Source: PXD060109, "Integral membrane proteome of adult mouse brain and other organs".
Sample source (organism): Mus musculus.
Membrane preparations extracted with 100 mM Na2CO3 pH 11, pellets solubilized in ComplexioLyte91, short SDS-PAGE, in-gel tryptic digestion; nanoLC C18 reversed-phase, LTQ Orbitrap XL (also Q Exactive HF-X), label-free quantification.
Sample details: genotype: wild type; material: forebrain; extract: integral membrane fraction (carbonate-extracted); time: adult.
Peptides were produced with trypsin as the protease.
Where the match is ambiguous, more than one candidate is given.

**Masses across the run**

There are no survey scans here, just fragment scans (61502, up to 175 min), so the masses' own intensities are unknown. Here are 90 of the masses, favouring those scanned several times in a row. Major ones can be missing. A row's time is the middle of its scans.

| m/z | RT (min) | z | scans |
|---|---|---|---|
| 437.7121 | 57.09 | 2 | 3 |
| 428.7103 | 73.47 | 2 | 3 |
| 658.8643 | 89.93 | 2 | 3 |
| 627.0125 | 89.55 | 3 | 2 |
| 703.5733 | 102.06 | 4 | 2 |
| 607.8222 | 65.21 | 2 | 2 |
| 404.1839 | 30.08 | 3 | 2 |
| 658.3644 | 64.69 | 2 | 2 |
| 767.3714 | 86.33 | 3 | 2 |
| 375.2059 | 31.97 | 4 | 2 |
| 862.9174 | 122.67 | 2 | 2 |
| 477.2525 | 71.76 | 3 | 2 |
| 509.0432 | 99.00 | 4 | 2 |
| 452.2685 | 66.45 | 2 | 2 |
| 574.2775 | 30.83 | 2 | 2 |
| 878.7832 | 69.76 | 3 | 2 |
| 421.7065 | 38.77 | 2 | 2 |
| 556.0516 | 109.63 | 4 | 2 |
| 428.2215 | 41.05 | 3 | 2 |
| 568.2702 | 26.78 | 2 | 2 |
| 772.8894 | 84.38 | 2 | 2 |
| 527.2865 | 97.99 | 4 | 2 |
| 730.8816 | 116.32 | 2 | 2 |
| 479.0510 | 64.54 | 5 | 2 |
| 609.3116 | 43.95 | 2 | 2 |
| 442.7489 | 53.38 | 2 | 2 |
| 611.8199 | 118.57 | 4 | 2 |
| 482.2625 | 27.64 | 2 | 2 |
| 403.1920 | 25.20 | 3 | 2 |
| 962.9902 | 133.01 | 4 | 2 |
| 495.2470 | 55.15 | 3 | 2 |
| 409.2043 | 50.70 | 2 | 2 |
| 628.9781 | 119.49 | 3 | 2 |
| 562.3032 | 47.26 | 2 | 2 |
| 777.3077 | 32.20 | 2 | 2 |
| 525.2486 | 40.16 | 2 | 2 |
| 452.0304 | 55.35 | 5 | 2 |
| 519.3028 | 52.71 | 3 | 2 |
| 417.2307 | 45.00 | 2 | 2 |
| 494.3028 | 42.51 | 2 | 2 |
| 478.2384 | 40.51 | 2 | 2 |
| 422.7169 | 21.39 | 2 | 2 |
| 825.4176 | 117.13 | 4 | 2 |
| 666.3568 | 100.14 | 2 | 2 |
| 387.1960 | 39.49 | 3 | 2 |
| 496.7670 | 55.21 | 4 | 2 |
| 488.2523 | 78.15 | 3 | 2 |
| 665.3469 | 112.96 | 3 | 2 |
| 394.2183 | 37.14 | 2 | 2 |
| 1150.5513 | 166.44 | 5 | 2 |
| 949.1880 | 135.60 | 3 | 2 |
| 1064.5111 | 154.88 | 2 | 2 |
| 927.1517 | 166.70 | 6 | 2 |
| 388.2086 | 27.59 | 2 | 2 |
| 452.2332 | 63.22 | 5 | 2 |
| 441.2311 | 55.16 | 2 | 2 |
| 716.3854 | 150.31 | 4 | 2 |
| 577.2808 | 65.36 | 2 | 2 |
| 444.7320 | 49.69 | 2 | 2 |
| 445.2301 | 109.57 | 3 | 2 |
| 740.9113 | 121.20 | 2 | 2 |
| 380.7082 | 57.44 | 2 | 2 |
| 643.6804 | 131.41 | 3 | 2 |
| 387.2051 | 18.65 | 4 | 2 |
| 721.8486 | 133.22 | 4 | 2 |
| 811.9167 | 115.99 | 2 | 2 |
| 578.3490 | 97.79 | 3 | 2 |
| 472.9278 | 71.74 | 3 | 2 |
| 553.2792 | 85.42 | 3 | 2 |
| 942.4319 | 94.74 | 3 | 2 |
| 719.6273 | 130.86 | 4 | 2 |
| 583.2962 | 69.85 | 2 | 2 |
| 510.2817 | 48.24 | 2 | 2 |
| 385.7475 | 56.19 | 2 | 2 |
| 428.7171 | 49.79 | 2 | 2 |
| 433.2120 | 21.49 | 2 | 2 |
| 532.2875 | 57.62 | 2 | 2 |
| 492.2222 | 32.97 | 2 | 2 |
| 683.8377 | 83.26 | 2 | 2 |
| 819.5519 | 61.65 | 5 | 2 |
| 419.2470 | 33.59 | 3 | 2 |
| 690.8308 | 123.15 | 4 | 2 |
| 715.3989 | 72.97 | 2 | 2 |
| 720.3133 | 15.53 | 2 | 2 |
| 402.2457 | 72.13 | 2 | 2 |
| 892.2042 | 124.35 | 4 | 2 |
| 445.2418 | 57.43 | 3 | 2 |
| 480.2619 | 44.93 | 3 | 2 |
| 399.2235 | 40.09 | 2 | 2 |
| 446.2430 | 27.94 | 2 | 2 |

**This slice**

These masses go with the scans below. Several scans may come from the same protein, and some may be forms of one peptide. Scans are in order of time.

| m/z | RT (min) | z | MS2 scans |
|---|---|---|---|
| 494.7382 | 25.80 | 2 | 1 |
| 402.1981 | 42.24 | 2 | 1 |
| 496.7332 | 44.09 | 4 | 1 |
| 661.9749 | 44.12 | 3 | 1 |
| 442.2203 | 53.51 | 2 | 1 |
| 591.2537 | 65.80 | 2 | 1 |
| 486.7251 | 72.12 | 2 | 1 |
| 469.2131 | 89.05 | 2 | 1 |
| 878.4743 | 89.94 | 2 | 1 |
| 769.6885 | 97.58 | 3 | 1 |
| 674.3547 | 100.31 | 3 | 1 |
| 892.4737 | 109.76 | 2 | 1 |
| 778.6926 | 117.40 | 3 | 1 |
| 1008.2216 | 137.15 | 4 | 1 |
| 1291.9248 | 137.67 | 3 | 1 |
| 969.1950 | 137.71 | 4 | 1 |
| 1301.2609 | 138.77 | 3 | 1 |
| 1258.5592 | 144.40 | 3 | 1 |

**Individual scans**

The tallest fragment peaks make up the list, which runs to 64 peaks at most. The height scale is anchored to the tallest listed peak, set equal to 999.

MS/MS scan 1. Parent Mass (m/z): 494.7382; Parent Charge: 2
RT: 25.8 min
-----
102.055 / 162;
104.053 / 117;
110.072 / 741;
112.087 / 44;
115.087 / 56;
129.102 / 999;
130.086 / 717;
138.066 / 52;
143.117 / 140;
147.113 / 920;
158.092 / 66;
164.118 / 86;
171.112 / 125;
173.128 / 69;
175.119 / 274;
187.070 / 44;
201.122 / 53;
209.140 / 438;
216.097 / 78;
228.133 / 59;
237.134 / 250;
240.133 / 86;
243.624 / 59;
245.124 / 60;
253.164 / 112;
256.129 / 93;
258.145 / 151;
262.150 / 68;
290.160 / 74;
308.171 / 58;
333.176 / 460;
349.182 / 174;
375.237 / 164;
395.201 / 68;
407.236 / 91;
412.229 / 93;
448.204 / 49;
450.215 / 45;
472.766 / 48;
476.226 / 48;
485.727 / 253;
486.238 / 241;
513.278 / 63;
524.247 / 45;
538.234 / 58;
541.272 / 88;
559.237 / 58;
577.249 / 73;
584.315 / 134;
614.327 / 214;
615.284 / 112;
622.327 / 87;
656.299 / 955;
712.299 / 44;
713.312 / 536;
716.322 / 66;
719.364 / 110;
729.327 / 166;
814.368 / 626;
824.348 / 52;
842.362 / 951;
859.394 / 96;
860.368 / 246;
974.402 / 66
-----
Rank 1: [Formyl]-NLREDGEK
Assignment confidence: 0.90
Protein: Guanine nucleotide-binding protein G(i) subunit alpha-1 (Gnai1, B2RSH2) (or a close relative)
Matched peaks: 129.102 (y1-H2O); 656.299 (b5); 842.362 (b7); 147.113 (y1); 130.086 (y1-NH3); 814.368 (a7); 333.176 (y3); 485.727 (prec-H2O++); 102.055 (Imm-E); 258.145 (y2-H2O); 412.229 (b3); 256.129 (b2); 541.272 (b4); 577.249 (y5); 395.201 (b3-NH3); 716.322 (y6-NH3); 513.278 (a4); 228.133 (a2); 559.237 (y5-H2O); 824.348 (b7-H2O); 448.204 (y4); 524.247 (b4-NH3); 187.070 (internal GE); 112.087 (Imm-R-NH3)

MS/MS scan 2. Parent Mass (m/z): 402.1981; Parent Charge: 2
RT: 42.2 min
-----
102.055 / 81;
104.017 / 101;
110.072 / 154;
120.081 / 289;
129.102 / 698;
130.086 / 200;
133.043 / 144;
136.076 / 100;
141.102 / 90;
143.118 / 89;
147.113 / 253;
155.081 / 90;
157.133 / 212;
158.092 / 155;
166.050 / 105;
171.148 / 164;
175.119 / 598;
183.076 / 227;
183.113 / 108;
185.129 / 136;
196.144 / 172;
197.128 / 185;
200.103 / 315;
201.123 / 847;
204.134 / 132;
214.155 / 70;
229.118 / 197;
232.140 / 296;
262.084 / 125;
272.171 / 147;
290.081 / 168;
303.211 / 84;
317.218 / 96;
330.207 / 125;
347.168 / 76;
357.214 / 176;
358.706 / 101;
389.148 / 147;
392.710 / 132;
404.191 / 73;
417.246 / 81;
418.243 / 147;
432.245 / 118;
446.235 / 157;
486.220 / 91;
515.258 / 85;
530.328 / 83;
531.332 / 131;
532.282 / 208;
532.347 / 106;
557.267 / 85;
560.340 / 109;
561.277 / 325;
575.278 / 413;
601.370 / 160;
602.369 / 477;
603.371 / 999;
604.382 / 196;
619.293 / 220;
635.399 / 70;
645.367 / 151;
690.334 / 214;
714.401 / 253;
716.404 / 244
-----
Rank 1: DLEVDGR
Assignment confidence: 0.80
Protein: Ras-related protein Rab-9B (Rab9b, Q8BHH2), if the peptide is right
Matched peaks: 201.123 (a2); 175.119 (y1); 575.278 (y5); 232.140 (y2); 229.118 (b2); 446.235 (y4); 158.092 (y1-NH3); 557.267 (y5-H2O); 102.055 (Imm-E); 347.168 (y3)
Apparently also in the isolation window: C[Carbamidomethyl]EVVALNDRK (3+, m/z 401.88): 147.113 (y1); 290.081 (b2); 303.211 (y2); 389.148 (b3); 418.243 (y3); 532.282 (y4); 645.367 (y5); 716.404 (y6)

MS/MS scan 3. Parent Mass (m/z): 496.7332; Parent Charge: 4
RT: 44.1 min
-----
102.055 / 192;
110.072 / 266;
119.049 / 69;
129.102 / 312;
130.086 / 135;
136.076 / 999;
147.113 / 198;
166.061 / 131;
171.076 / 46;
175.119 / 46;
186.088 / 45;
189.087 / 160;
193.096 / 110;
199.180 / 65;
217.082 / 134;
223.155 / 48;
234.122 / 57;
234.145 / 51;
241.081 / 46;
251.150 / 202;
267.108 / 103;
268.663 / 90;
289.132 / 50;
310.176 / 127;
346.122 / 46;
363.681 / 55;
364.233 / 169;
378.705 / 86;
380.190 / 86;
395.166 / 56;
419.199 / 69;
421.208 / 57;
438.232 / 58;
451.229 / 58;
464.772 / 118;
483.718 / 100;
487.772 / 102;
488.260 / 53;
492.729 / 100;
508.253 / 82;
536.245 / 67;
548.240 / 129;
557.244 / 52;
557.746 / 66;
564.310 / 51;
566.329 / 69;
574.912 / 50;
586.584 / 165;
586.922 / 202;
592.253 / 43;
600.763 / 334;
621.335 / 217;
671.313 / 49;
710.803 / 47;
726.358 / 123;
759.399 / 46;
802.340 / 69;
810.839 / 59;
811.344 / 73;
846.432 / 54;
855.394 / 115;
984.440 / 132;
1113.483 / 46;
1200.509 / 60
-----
Rank 1: IIHEAGYSEEEC[Carbamidomethyl]KQYK
Assignment confidence: 0.99
Protein: Guanine nucleotide-binding protein G(i) subunit alpha-1 (Gnai1, B2RSH2)
Matched peaks: 136.076 (Imm-Y); 600.763 (y9++); 129.102 (y1-H2O); 110.072 (Imm-H); 621.335 (b6); 586.922 (y14+++ isotope); 251.150 (internal IH); 147.113 (y1); 102.055 (Imm-E); 364.233 (b3); 586.584 (y14+++); 189.087 (internal SE-CO); 130.086 (y1-NH3); 217.082 (internal SE); 984.440 (y7); 548.240 (y8-H2O++); 310.176 (y2); 726.358 (y5); 855.394 (y6); 267.108 (internal HE); 483.718 (y7-H2O++); 492.729 (y7++); 380.190 (internal IHE); 811.344 (y13++ isotope); 566.329 (y4); 802.340 (y13-NH3++); 419.199 (y6-H2O++); 557.746 (y8++ isotope); 199.180 (a2); 1200.509 (y9); 810.839 (y13++); 438.232 (y3); 451.229 (internal IHEA); 421.208 (y3-NH3); 395.166 (internal HEAG); 363.681 (y5++); 557.244 (y8++); 564.310 (b5); 289.132 (internal C[Carbamidomethyl]K); 223.155 (internal IH-CO); 710.803 (y11++); 346.122 (internal SEE); 1113.483 (y8); 592.253 (y9-NH3++)

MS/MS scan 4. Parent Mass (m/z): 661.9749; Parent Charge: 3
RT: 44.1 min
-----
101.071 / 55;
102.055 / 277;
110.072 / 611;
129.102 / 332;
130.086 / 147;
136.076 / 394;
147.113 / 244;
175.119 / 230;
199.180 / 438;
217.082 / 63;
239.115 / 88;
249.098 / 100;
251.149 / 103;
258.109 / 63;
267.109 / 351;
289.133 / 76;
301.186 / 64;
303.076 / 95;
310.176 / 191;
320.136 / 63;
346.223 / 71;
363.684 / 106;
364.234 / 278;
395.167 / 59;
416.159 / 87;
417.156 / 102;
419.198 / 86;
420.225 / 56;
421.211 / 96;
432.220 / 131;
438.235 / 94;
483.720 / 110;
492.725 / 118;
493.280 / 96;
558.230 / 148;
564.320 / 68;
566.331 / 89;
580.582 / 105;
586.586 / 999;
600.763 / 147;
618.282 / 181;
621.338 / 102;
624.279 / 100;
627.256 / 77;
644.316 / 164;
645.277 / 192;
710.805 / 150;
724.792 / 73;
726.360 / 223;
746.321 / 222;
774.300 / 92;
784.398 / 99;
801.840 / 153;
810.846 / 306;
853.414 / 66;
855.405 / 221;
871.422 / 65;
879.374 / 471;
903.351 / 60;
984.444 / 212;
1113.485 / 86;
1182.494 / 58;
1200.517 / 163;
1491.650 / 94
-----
The same neutral mass as scan 3, at another charge and at about the same time. The peaks in common include that scan's y7, y7++, y8, y9, y9++, y11++, y13++ and y14+++.
Rank 1: IIHEAGYSEEEC[Carbamidomethyl]KQYK
Assignment confidence: 0.99
Protein: Guanine nucleotide-binding protein G(i) subunit alpha-1 (Gnai1, B2RSH2)
Matched peaks: 586.586 (y14+++); 110.072 (Imm-H); 879.374 (y14++); 199.180 (a2); 136.076 (Imm-Y); 267.109 (internal HE); 129.102 (y1-H2O); 810.846 (y13++); 364.234 (b3); 102.055 (Imm-E); 147.113 (y1); 726.360 (y5); 746.321 (y12++); 855.405 (y6); 984.444 (y7); 310.176 (y2); 1200.517 (y9); 801.840 (y13-H2O++); 710.805 (y11++); 130.086 (y1-NH3); 600.763 (y9++); 492.725 (y7++); 483.720 (y7-H2O++); 363.684 (y5++); 251.149 (internal IH); 621.338 (b6); 249.098 (internal HE-H2O); 624.279 (y15+++); 784.398 (b7); 493.280 (b4); 421.211 (y3-NH3); 438.235 (y3); 1491.650 (y12); 566.331 (y4); 239.115 (internal HE-CO); 419.198 (y6-H2O++); 1113.485 (y8); 289.133 (internal C[Carbamidomethyl]K); 346.223 (b3-H2O); 564.320 (b5); 853.414 (b8-H2O); 871.422 (b8); 217.082 (internal SE); 258.109 (internal EAG); 395.167 (internal HEAG); 420.225 (y3-H2O); 101.071 (Imm-Q)

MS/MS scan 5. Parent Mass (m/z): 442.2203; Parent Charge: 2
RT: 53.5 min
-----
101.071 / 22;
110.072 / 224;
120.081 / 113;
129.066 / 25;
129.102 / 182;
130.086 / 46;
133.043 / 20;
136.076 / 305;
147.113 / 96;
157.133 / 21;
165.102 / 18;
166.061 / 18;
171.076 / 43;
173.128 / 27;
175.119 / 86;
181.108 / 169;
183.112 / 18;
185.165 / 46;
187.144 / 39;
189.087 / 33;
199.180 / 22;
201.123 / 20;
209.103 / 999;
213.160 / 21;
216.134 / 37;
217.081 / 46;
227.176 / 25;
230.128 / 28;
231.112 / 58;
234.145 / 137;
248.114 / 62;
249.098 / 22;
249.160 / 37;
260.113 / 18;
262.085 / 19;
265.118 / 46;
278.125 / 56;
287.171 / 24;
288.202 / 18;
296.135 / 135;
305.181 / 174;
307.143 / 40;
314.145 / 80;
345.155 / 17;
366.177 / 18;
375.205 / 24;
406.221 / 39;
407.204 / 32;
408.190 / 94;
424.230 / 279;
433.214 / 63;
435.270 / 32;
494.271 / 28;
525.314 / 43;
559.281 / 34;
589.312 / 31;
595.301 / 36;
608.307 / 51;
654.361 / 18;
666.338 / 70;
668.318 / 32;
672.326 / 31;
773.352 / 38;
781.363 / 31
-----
Rank 1: QFSITC[Carbamidomethyl]K
Assignment confidence: 0.90
Protein: Complement component receptor 1-like protein (Cr1l, Q64735)
Matched peaks: 129.102 (y1-H2O); 120.081 (Imm-F); 147.113 (y1); 408.190 (y3); 433.214 (prec-H2O++); 608.307 (y5); 130.086 (y1-NH3); 307.143 (y2); 559.281 (b5-H2O); 101.071 (a1); 133.043 (Imm-C(cam)); 345.155 (b3-H2O)
Apparently also in the isolation window: TDAC[Carbamidomethyl]FIR (2+, m/z 441.71): 175.119 (y1); 217.081 (b2); 288.202 (y2); 435.270 (y3); 595.301 (y4); 666.338 (y5); 781.363 (y6)

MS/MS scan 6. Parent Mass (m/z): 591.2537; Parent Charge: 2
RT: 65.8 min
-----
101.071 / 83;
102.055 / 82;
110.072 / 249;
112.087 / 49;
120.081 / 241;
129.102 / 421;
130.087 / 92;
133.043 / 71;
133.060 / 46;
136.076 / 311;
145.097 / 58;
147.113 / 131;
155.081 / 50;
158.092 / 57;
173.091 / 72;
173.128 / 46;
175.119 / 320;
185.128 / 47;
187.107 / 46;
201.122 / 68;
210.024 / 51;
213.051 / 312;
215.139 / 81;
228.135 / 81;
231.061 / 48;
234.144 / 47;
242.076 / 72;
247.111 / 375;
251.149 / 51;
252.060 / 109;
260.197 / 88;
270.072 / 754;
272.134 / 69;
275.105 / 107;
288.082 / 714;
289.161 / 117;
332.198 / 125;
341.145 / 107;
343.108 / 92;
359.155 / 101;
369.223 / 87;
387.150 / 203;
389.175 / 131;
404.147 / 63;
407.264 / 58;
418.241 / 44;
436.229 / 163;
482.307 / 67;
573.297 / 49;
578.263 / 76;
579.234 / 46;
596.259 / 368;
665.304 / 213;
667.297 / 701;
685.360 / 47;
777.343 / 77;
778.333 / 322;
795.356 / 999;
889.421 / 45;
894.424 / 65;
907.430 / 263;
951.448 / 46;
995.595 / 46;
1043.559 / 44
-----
Rank 1: [Formyl]-DSGVQAC[Carbamidomethyl]FNR
Assignment confidence: 0.85
Also possible: DS[Formyl]GVQAC[Carbamidomethyl]FNR [0.05]
The fragments leave the site open.
Protein: Guanine nucleotide-binding protein G(i) subunit alpha-1 (Gnai1, B2RSH2)
Matched peaks (top candidate): 795.356 (y6); 270.072 (b3-H2O); 288.082 (b3); 667.297 (y5); 596.259 (y4); 778.333 (y6-NH3); 175.119 (y1); 213.051 (b2-H2O); 120.081 (Imm-F); 387.150 (b4); 436.229 (y3); 289.161 (y2); 359.155 (a4); 101.071 (Imm-Q); 228.135 (internal VQ); 133.043 (Imm-C(cam)); 272.134 (y2-NH3); 894.424 (y7); 158.092 (y1-NH3); 112.087 (Imm-R-NH3); 231.061 (b2); 951.448 (y8); 579.234 (y4-NH3)

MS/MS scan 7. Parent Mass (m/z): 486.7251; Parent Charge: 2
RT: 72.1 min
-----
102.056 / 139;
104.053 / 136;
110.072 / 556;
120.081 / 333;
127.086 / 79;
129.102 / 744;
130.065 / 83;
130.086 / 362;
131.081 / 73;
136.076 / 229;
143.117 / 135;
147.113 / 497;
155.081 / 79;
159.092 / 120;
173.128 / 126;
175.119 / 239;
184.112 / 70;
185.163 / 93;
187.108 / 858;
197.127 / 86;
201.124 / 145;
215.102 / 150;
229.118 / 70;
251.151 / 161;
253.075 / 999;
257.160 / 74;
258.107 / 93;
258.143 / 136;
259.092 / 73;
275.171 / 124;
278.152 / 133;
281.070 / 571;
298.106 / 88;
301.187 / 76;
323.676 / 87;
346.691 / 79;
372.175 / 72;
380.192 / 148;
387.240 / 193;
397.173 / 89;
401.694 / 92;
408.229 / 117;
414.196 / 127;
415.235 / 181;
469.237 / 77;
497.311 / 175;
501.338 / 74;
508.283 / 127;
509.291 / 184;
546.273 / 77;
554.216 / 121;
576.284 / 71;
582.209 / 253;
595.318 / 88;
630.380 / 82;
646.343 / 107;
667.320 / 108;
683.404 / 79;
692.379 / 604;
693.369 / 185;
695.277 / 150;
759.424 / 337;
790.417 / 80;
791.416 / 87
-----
Rank 1: C[Pyro-carbamidomethyl]HPGFIMK
Assignment confidence: 0.70
Protein: Complement component receptor 1-like protein (Cr1l, Q64735), if the peptide is right
Matched peaks: 253.075 (a2); 129.102 (y1-H2O); 692.379 (y6); 281.070 (b2); 110.072 (Imm-H); 147.113 (y1); 130.086 (y1-NH3); 120.081 (Imm-F); 582.209 (b5); 415.235 (internal PGFI); 104.053 (Imm-M); 278.152 (y2); 554.216 (a5); 595.318 (y5); 346.691 (y6++); 546.273 (internal PGFIM)

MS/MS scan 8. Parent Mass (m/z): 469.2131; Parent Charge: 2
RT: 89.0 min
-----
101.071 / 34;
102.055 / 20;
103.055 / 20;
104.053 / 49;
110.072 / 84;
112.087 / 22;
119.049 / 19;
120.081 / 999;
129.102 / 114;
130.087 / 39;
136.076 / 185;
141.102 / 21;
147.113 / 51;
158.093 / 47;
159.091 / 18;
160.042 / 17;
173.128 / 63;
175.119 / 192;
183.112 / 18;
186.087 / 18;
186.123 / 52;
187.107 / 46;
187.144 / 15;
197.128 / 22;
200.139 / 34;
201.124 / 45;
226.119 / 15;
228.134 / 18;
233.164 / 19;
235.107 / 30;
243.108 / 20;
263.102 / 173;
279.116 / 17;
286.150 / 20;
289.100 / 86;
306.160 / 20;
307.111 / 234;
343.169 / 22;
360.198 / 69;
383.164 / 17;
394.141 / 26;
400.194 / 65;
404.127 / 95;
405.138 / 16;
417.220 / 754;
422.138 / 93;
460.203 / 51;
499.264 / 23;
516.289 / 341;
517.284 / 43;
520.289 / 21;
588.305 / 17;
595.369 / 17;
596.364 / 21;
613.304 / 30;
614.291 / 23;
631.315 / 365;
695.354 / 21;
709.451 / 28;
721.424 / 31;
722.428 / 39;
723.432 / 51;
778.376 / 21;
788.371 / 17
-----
Rank 1: [Formyl]-MFDVGGQR
Assignment confidence: 0.75
Protein: Guanine nucleotide-binding protein G(i) subunit alpha-1 (Gnai1, B2RSH2) (or a close relative), if the peptide is right
Matched peaks: 120.081 (Imm-F); 417.220 (y4); 631.315 (y6); 516.289 (y5); 307.111 (b2); 175.119 (y1); 263.102 (internal FD); 404.127 (b3-H2O); 422.138 (b3); 289.100 (b2-H2O); 360.198 (y3); 400.194 (y4-NH3); 460.203 (prec-H2O++); 104.053 (Imm-M); 158.093 (y1-NH3); 101.071 (Imm-Q); 613.304 (y6-H2O); 235.107 (internal FD-CO); 394.141 (a3); 499.264 (y5-NH3); 614.291 (y6-NH3); 343.169 (y3-NH3); 112.087 (Imm-R-NH3); 778.376 (y7); 286.150 (y2-NH3); 243.108 (internal GGQ); 186.087 (internal GQ); 160.042 (b1); 279.116 (a2)

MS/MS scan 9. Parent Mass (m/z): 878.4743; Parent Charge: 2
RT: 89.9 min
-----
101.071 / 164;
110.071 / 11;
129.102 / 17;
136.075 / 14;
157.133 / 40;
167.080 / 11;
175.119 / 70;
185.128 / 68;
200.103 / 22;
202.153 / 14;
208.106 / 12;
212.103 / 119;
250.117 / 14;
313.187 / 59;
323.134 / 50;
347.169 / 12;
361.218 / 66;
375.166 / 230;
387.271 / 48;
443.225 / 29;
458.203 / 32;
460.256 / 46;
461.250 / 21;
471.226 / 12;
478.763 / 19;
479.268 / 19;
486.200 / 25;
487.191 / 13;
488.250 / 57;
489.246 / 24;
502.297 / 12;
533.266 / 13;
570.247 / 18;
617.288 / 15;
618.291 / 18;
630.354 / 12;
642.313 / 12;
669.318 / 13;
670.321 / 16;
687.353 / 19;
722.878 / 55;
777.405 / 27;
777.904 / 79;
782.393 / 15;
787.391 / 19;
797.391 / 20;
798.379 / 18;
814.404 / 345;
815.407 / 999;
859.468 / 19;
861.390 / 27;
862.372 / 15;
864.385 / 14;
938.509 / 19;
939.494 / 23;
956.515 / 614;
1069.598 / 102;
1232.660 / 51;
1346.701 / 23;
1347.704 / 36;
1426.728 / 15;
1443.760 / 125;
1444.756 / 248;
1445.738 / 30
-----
Rank 1: IAQPNYIPTQQDVLR
Assignment confidence: 0.99
Protein: Guanine nucleotide-binding protein G(i) subunit alpha-1 (Gnai1, B2RSH2)
Matched peaks: 956.515 (y8); 375.166 (internal PNY); 101.071 (Imm-Q); 1443.760 (y12); 1069.598 (y9); 777.904 (y13-NH3++); 175.119 (y1); 185.128 (b2); 313.187 (b3); 488.250 (internal PNYI); 1232.660 (y10); 387.271 (y3); 157.133 (a2); 1347.704 (y11 isotope); 777.405 (y13-H2O++); 939.494 (y8-NH3); 1346.701 (y11); 479.268 (y8++ isotope); 478.763 (y8++); 938.509 (y8-H2O); 859.468 (y7); 570.247 (internal PTQQD); 670.321 (b6-NH3); 1426.728 (y12-NH3); 136.075 (Imm-Y); 669.318 (internal PTQQDV); 502.297 (y4); 630.354 (y5)

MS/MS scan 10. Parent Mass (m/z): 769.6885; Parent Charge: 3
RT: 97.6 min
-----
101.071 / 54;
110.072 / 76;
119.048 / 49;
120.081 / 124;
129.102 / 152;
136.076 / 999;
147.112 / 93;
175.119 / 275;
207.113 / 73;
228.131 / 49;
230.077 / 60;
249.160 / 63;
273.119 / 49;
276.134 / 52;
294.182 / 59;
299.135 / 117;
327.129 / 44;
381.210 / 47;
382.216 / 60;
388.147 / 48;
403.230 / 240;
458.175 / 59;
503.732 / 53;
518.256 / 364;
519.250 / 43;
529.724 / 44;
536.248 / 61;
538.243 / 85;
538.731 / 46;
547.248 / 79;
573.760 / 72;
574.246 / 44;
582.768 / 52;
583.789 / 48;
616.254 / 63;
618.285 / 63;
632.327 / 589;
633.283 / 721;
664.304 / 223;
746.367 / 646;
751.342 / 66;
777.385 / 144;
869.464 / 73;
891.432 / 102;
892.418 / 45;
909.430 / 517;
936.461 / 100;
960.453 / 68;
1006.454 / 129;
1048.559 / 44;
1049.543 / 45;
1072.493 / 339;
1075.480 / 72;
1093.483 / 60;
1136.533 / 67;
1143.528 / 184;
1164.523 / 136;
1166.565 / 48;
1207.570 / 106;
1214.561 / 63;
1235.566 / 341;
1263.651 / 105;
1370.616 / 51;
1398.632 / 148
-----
Rank 1: SREYQLNDSAAYYLN[Deamidated]DLDR
Assignment confidence: 0.98
Protein: Guanine nucleotide-binding protein G(i) subunit alpha-1 (Gnai1, B2RSH2)
Matched peaks: 136.076 (Imm-Y); 633.283 (y5); 746.367 (y6); 909.430 (y7); 518.256 (y4); 1235.566 (b11); 1072.493 (y8); 175.119 (y1); 403.230 (y3); 664.304 (b5); 1143.528 (y9); 1398.632 (b12); 777.385 (b6); 1164.523 (b10); 1006.454 (b8); 1207.570 (a11); 891.432 (b7); 538.243 (b9-H2O++); 547.248 (b9++); 1075.480 (b9-H2O); 573.760 (b10-H2O++); 1136.533 (a10); 618.285 (b11++); 1214.561 (y10); 616.254 (y5-NH3); 536.248 (b4); 1093.483 (b9); 230.077 (internal ND); 101.071 (Imm-Q); 503.732 (b8++); 582.768 (b10++); 273.119 (y2-NH3); 388.147 (internal NDSA); 538.731 (b9-NH3++); 574.246 (b10-NH3++)

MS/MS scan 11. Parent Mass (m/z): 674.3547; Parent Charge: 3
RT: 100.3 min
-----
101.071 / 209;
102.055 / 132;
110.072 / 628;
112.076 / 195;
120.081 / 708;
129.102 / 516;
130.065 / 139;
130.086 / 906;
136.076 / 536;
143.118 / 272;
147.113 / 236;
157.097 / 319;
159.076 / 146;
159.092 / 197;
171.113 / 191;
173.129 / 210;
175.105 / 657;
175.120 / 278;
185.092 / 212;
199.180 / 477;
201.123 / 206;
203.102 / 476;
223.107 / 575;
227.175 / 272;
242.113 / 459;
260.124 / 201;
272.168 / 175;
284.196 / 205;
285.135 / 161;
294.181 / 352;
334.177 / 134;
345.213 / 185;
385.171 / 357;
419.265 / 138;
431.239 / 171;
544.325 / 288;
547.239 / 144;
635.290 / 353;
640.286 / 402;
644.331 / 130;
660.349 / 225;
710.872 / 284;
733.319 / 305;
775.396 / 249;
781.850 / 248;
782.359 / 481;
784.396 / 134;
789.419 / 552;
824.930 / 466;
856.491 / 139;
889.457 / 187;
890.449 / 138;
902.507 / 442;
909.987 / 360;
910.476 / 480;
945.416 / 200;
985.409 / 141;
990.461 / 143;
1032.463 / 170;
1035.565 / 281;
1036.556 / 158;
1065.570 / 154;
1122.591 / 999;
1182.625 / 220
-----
Rank 1: TTGIVETHFTFKDLHFK
Assignment confidence: 0.99
Protein: Guanine nucleotide-binding protein G(i) subunit alpha-1 (Gnai1, B2RSH2) (or a close relative)
Matched peaks: 130.086 (y1-NH3); 120.081 (Imm-F); 175.105 (a2); 110.072 (Imm-H); 129.102 (y1-H2O); 203.102 (b2); 824.930 (y13++); 242.113 (b3-H2O); 909.987 (y15++); 294.181 (y2); 544.325 (y4); 710.872 (y11++); 1035.565 (y8); 775.396 (y12++); 147.113 (y1); 660.349 (y10++); 1182.625 (y9); 185.092 (b2-H2O); 260.124 (b3); 431.239 (y3); 102.055 (Imm-E)
Apparently also in the isolation window: ILGYLNSNVLSR (2+, m/z 674.88): 175.120 (y1); 227.175 (b2); 284.196 (b3); 789.419 (y7); 902.507 (y8); 1065.570 (y9); 1122.591 (y10)

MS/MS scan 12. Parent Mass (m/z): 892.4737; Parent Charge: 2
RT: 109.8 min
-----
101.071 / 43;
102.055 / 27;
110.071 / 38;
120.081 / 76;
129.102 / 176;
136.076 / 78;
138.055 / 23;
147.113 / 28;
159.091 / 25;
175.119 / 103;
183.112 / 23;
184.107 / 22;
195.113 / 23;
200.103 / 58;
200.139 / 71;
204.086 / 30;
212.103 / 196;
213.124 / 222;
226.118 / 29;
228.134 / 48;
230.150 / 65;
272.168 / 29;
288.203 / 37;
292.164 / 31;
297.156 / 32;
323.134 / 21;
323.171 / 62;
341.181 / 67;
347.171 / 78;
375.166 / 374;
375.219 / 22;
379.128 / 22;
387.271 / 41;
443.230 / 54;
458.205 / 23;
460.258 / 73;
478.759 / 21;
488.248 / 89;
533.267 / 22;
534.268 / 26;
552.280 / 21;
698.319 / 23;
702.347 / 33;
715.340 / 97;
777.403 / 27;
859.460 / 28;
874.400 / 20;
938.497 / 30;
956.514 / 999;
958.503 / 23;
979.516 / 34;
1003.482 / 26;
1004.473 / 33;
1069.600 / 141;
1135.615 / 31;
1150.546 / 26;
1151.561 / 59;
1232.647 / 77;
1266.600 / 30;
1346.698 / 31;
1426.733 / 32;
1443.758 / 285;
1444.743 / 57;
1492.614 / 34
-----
Compared with scan 9, the neutral mass is about 28.00 Da heavier. Shared peaks include scan 9's y1, y3, y7, y8, y8++, y9, y11 and y12. Moved by the same mass: scan 9's b2 to 213.124, b3 to 341.181.
Rank 1: [Formyl]-IAQPNYIPTQQDVLR
Assignment confidence: 0.80
Protein: Guanine nucleotide-binding protein G(i) subunit alpha-1 (Gnai1, B2RSH2), if the peptide is right
Matched peaks: 956.514 (y8); 375.166 (internal PNY); 1443.758 (y12); 213.124 (b2); 212.103 (internal PN); 1069.600 (y9); 175.119 (y1); 715.340 (b6); 488.248 (internal PNYI); 136.076 (Imm-Y); 341.181 (b3); 323.171 (b3-H2O); 200.103 (internal AQ); 101.071 (Imm-Q); 387.271 (y3); 288.203 (y2); 297.156 (internal AQP); 1426.733 (y12-NH3); 1346.698 (y11); 938.497 (y8-H2O); 226.118 (internal QP); 859.460 (y7); 777.403 (y13-H2O++); 534.268 (b5-H2O); 698.319 (b6-NH3); 195.113 (b2-H2O); 184.107 (internal PN-CO); 552.280 (b5); 478.759 (y8++)

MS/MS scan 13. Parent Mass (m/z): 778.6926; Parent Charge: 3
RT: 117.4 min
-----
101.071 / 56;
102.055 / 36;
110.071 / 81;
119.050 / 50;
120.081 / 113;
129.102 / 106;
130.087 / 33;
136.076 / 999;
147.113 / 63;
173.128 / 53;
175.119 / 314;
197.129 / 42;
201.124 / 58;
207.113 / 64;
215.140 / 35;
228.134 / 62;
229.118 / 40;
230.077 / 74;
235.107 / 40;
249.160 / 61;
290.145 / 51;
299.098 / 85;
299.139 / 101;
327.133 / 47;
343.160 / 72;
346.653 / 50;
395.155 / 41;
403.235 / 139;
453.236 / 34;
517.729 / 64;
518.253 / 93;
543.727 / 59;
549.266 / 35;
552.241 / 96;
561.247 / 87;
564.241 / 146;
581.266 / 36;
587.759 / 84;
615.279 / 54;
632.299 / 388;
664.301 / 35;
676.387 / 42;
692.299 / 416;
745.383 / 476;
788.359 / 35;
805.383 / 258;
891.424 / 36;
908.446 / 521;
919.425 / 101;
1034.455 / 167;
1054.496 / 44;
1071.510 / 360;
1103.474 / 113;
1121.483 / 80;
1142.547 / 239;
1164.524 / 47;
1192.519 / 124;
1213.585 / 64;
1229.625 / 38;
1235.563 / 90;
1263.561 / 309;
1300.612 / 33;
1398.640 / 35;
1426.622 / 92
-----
Rank 1: [Formyl]-SREYQLNDSAAYYLNDLDR
Assignment confidence: 0.45
Also possible: S[Formyl]REYQLNDSAAYYLNDLDR [0.35]
The fragments leave the site open.
Protein: Guanine nucleotide-binding protein G(i) subunit alpha-1 (Gnai1, B2RSH2), if the peptide is right
Matched peaks (top candidate): 136.076 (Imm-Y); 908.446 (y7); 745.383 (y6); 692.299 (b5); 632.299 (y5); 1071.510 (y8); 175.119 (y1); 1263.561 (b11); 805.383 (b6); 1142.547 (y9); 1034.455 (b8); 564.241 (b4); 1192.519 (b10); 1103.474 (b9-H2O); 299.139 (internal YY-CO); 919.425 (b7); 552.241 (b9-H2O++); 518.253 (y4); 1426.622 (b12); 1235.563 (a11); 561.247 (b9++); 587.759 (b10-H2O++); 1121.483 (b9); 230.077 (internal ND); 343.160 (internal LND); 1213.585 (y10); 207.113 (internal AY-CO); 517.729 (b8++); 228.134 (internal LN); 201.124 (internal DL-CO); 101.071 (Imm-Q); 615.279 (y5-NH3); 290.145 (y2); 346.653 (b5++); 1164.524 (a10); 327.133 (internal YY); 235.107 (internal AY); 229.118 (internal DL); 102.055 (Imm-E); 891.424 (y7-NH3); 664.301 (a5); 788.359 (b6-NH3); 1300.612 (y11)

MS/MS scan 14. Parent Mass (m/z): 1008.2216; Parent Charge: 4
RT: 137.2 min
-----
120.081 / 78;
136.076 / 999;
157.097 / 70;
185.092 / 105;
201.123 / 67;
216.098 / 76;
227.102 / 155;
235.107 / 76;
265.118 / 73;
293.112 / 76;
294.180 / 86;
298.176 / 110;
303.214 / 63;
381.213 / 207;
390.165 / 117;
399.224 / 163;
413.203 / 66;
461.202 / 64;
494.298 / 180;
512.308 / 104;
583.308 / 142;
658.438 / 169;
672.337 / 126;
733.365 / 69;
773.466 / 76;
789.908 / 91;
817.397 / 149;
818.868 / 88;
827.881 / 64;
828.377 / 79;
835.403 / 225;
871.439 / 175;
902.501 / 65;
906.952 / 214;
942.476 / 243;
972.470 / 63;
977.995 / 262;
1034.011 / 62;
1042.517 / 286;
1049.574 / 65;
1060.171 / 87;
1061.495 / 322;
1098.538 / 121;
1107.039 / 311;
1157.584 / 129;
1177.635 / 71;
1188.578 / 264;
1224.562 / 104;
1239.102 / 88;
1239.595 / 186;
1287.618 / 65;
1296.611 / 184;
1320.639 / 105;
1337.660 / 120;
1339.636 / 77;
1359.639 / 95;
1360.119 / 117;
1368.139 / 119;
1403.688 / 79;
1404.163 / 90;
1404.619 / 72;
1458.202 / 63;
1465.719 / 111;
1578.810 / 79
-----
Rank 1: SPLTIC[Carbamidomethyl]YPEYAGSNTYEEAAAYIQC[Carbamidomethyl]QFEDLNKRK
Assignment confidence: 0.99
Protein: Guanine nucleotide-binding protein G(i) subunit alpha-1 (Gnai1, B2RSH2)
Matched peaks: 136.076 (Imm-Y); 1061.495 (b9); 1107.039 (y18++); 1042.517 (y17++); 1188.578 (y19++); 977.995 (y16++); 942.476 (y15++); 835.403 (b7); 906.952 (y14++); 381.213 (b4-H2O); 1239.595 (y20++ isotope); 494.298 (b5-H2O); 871.439 (y13++); 658.438 (y5); 399.224 (b4); 227.102 (internal PE); 817.397 (b7-H2O); 672.337 (b6); 1337.660 (y10); 1368.139 (y23++); 390.165 (internal YPE); 1465.719 (y11); 298.176 (b3); 185.092 (b2); 1320.639 (y10-NH3); 1224.562 (b10); 512.308 (b5); 1359.639 (y23-NH3++); 789.908 (y12++); 1239.102 (y20++); 1578.810 (y12); 120.081 (Imm-F); 1339.636 (y22++); 293.112 (internal EY); 773.466 (y6); 216.098 (internal NT); 235.107 (internal YA); 265.118 (internal TY); 1177.635 (y9); 157.097 (a2); 733.365 (y11++); 1049.574 (y8); 902.501 (y7); 461.202 (internal PEYA); 303.214 (y2); 1034.011 (y17-NH3++)

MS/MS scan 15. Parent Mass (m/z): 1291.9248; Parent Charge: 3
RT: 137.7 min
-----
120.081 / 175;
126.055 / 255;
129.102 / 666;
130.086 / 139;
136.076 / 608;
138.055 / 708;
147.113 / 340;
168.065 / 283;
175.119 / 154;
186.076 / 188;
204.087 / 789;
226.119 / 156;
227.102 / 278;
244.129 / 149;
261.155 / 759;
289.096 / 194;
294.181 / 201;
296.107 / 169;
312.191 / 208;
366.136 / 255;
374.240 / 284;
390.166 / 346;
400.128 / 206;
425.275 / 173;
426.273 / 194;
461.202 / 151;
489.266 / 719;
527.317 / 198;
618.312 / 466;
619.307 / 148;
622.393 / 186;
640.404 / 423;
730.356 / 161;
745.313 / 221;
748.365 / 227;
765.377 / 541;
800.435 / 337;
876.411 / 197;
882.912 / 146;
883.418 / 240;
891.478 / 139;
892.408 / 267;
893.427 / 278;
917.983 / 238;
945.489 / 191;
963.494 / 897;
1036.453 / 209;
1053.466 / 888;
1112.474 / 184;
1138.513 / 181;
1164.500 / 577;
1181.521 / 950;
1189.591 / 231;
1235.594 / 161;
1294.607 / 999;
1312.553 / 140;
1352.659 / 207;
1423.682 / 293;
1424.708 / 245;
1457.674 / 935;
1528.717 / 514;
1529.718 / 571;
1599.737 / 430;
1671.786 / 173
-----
Rank 1: KSPLTIC[Carbamidomethyl]YPEYAGSNTYEEAAAYIQC[Carbamidomethyl]QFEDLNK
Assignment confidence: 0.99
Protein: Guanine nucleotide-binding protein G(i) subunit alpha-1 (Gnai1, B2RSH2)
Matched peaks: 1294.607 (y10); 1181.521 (y9); 1457.674 (y11); 963.494 (b8); 1053.466 (y8); 261.155 (y2); 489.266 (y4); 129.102 (y1-H2O); 136.076 (Imm-Y); 1164.500 (y9-NH3); 1529.718 (y12 isotope); 765.377 (y6); 1528.717 (y12); 618.312 (y5); 1599.737 (y13); 640.404 (b6); 390.166 (internal YPE); 147.113 (y1); 800.435 (b7); 1423.682 (b12); 374.240 (y3); 893.427 (y7); 227.102 (internal PE); 883.418 (b16-NH3++); 1189.591 (b10); 748.365 (internal PLTIC[Carbamidomethyl]Y); 1036.453 (y8-NH3); 312.191 (b6-NH3++); 1352.659 (b11); 527.317 (b5); 876.411 (y7-NH3); 289.096 (internal QC[Carbamidomethyl]); 426.273 (b4); 945.489 (b8-H2O); 622.393 (b6-H2O); 120.081 (Imm-F); 425.275 (internal PLTI); 461.202 (internal PEYA); 244.129 (y2-NH3); 882.912 (b16-H2O++); 130.086 (y1-NH3)

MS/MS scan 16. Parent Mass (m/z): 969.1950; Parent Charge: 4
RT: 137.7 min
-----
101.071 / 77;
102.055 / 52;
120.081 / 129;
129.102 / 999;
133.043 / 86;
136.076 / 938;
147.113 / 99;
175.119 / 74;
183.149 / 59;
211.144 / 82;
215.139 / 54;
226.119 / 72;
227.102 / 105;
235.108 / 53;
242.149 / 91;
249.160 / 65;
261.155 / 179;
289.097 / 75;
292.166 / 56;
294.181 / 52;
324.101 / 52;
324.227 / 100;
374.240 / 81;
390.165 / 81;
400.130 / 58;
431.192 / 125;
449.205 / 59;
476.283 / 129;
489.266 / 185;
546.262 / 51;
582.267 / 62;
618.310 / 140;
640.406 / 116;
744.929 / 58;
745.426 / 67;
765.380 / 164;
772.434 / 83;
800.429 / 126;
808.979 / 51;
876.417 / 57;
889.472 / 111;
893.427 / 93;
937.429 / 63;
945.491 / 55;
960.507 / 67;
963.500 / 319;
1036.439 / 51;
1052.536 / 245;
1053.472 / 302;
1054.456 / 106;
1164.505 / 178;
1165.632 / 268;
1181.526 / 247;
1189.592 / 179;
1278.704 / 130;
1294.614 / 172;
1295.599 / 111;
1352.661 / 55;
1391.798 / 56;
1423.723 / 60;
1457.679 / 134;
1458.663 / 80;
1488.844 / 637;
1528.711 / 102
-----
The same neutral mass as scan 15, in a different charge state and at about the same time. Shared peaks include that scan's y5, y6, y7, y8, y9, y10, y11 and y12.
Rank 1: KSPLTIC[Carbamidomethyl]YPEYAGSNTYEEAAAYIQC[Carbamidomethyl]QFEDLNK
Assignment confidence: 0.99
Protein: Guanine nucleotide-binding protein G(i) subunit alpha-1 (Gnai1, B2RSH2)
Matched peaks: 129.102 (y1-H2O); 136.076 (Imm-Y); 963.500 (b8); 1053.472 (y8); 1181.526 (y9); 489.266 (y4); 1189.592 (b10); 261.155 (y2); 1164.505 (y9-NH3); 1294.614 (y10); 765.380 (y6); 618.310 (y5); 1457.679 (y11); 120.081 (Imm-F); 800.429 (b7); 640.406 (b6); 227.102 (internal PE); 1528.711 (y12); 147.113 (y1); 893.427 (y7); 242.149 (internal IQ); 133.043 (Imm-C(cam)); 772.434 (a7); 211.144 (internal PL); 390.165 (internal YPE); 374.240 (y3); 101.071 (Imm-Q); 289.097 (internal QC[Carbamidomethyl]); 582.267 (y9-H2O++); 183.149 (internal PL-CO); 876.417 (y7-NH3); 945.491 (b8-H2O); 1352.661 (b11); 215.139 (internal LT); 235.108 (internal YA); 324.101 (internal C[Carbamidomethyl]Y); 102.055 (Imm-E); 1036.439 (y8-NH3)

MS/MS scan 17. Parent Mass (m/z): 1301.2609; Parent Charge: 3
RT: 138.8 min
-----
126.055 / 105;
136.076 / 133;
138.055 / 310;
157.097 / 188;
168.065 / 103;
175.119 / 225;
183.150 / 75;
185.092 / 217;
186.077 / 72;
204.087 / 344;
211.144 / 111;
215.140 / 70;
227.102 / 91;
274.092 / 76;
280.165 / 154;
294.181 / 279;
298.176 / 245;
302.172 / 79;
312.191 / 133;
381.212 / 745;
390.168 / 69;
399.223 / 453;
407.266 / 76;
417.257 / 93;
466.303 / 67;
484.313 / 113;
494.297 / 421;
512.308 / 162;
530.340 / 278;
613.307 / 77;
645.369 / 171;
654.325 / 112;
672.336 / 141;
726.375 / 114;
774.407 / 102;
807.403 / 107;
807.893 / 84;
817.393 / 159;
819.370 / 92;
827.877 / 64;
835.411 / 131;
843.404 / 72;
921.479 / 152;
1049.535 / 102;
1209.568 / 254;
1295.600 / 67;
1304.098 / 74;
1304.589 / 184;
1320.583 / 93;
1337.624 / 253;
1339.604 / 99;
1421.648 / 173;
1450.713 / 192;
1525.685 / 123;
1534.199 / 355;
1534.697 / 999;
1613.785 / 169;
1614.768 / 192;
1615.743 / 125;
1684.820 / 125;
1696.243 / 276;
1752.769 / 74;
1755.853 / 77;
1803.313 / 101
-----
Relative to scan 14, this peptide measures about 128.10 Da lighter. Shared peaks include scan 14's b2, b3, b4, b5, b6 and b7. Moved by the same mass: that scan's y2 to 175.119 (y1 here), y5 to 530.340 (y4 here), y6 to 645.369 (y5 here), y7 to 774.407 (y6 here), y8 to 921.479 (y7 here).
Rank 1: SPLTIC[Carbamidomethyl]YPEYAGSNTYEEAAAYIQC[Carbamidomethyl]QFEDLNKR
Assignment confidence: 0.99
Protein: Guanine nucleotide-binding protein G(i) subunit alpha-1 (Gnai1, B2RSH2)
Matched peaks: 1534.697 (y26++ isotope); 381.212 (b4-H2O); 399.223 (b4); 494.297 (b5-H2O); 1534.199 (y26++); 294.181 (internal PLT-H2O); 530.340 (y4); 1209.568 (y9); 1337.624 (y10); 298.176 (b3); 175.119 (y1); 185.092 (b2); 1450.713 (y11); 157.097 (a2); 1304.589 (y22++ isotope); 1421.648 (b13-H2O); 645.369 (y5); 1613.785 (y12); 512.308 (b5); 817.393 (b7-H2O); 280.165 (b3-H2O); 921.479 (y7); 672.336 (b6); 312.191 (internal PLT); 136.076 (Imm-Y); 835.411 (b7); 1684.820 (y13); 1615.743 (y27++); 1525.685 (y26-NH3++); 484.313 (a5); 654.325 (b6-H2O); 211.144 (internal PL); 807.403 (y12++); 774.407 (y6); 1049.535 (y8); 1339.604 (y23++); 417.257 (y3); 1320.583 (y10-NH3); 227.102 (internal PE); 1755.853 (y14); 183.150 (internal PL-CO); 1304.098 (y22++); 215.140 (internal LT); 390.168 (internal YPE); 1295.600 (b11)

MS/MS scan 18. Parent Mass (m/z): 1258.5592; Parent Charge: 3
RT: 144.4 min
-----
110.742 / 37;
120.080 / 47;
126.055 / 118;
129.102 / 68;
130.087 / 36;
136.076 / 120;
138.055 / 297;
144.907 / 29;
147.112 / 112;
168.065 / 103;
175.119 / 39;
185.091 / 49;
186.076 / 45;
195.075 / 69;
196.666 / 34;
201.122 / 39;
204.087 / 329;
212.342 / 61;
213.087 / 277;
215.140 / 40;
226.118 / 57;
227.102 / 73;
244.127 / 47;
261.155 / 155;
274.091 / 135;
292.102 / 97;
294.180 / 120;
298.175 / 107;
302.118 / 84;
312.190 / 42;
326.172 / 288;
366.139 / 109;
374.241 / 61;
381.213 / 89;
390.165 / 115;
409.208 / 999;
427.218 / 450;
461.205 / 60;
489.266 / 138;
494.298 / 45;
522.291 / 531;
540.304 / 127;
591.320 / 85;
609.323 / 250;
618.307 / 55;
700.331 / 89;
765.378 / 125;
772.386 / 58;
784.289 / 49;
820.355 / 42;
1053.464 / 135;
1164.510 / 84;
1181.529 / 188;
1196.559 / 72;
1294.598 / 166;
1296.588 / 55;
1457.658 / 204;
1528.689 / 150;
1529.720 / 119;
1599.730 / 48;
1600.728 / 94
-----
Against scan 16, this peptide measures about 100.10 Da lighter. The peaks in common include scan 16's y4, y5, y6, y8, y9, y10, y11 and y12. Shifted by that mass: scan 16's b6 to 540.304 (b5 here), b7 to 700.331 (b6 here).
Rank 1: [Formyl]-SPLTIC[Carbamidomethyl]YPEYAGSNTYEEAAAYIQC[Carbamidomethyl]QFEDLNK
Assignment confidence: 0.85
Protein: Guanine nucleotide-binding protein G(i) subunit alpha-1 (Gnai1, B2RSH2)
Matched peaks: 409.208 (b4-H2O); 522.291 (b5-H2O); 427.218 (b4); 326.172 (b3); 213.087 (b2); 1457.658 (y11); 1181.529 (y9); 1294.598 (y10); 261.155 (y2); 1528.689 (y12); 489.266 (y4); 1053.464 (y8); 540.304 (b5); 765.378 (y6); 136.076 (Imm-Y); 294.180 (internal PLT-H2O); 390.165 (internal YPE); 147.112 (y1); 298.175 (a3); 700.331 (b6); 1164.510 (y9-NH3); 227.102 (internal PE); 195.075 (b2-H2O); 129.102 (y1-H2O); 374.241 (y3); 461.205 (internal PEYA); 618.307 (y5); 185.091 (a2); 1599.730 (y13); 244.127 (y2-NH3); 120.080 (Imm-F); 312.190 (internal PLT); 215.140 (internal LT); 130.087 (y1-NH3)

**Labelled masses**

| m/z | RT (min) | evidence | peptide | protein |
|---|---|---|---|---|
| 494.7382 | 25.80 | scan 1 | [Formyl]-NLREDGEK | Gnai1 (or a close relative) |
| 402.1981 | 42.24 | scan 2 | DLEVDGR (uncertain) | Rab9b, if the peptide is right |
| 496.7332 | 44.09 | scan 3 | IIHEAGYSEEEC[Carbamidomethyl]KQYK | Gnai1 |
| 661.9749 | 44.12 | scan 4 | IIHEAGYSEEEC[Carbamidomethyl]KQYK | Gnai1 |
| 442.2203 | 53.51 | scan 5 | QFSITC[Carbamidomethyl]K | Cr1l |
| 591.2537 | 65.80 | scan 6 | [Formyl]-DSGVQAC[Carbamidomethyl]FNR (site uncertain) | Gnai1 |
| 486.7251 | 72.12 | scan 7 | C[Pyro-carbamidomethyl]HPGFIMK (uncertain) | Cr1l, if the peptide is right |
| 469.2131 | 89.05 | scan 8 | [Formyl]-MFDVGGQR (uncertain) | Gnai1 (or a close relative), if the peptide is right |
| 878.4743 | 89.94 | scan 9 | IAQPNYIPTQQDVLR | Gnai1 |
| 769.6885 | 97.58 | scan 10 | SREYQLNDSAAYYLN[Deamidated]DLDR | Gnai1 |
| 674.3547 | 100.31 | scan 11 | TTGIVETHFTFKDLHFK | Gnai1 (or a close relative) |
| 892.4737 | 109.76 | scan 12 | [Formyl]-IAQPNYIPTQQDVLR (uncertain) | Gnai1, if the peptide is right |
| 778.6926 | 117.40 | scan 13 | [Formyl]-SREYQLNDSAAYYLNDLDR (only a guess) | Gnai1, if the peptide is right |
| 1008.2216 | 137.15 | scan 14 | SPLTIC[Carbamidomethyl]YPEYAGSNTYEEAAAYIQC[Carbamidomethyl]QFEDLNKRK | Gnai1 |
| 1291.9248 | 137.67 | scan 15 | KSPLTIC[Carbamidomethyl]YPEYAGSNTYEEAAAYIQC[Carbamidomethyl]QFEDLNK | Gnai1 |
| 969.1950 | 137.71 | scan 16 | KSPLTIC[Carbamidomethyl]YPEYAGSNTYEEAAAYIQC[Carbamidomethyl]QFEDLNK | Gnai1 |
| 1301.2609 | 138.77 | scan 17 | SPLTIC[Carbamidomethyl]YPEYAGSNTYEEAAAYIQC[Carbamidomethyl]QFEDLNKR | Gnai1 |
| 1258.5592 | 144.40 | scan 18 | [Formyl]-SPLTIC[Carbamidomethyl]YPEYAGSNTYEEAAAYIQC[Carbamidomethyl]QFEDLNK | Gnai1 |

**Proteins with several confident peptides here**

- Scans 1, 3, 4, 6, 9, 10, 11, 14, 15, 16, 17 and 18: 10 peptides of Guanine nucleotide-binding protein G(i) subunit alpha-1 (Gnai1, B2RSH2). These scans cover residues 22-29, 55-70, 133-176, 181-197 and 280-314 of its 354 residues. 2 of the peptides could also come from a close relative. Scans 8, 12 and 13 may belong here too.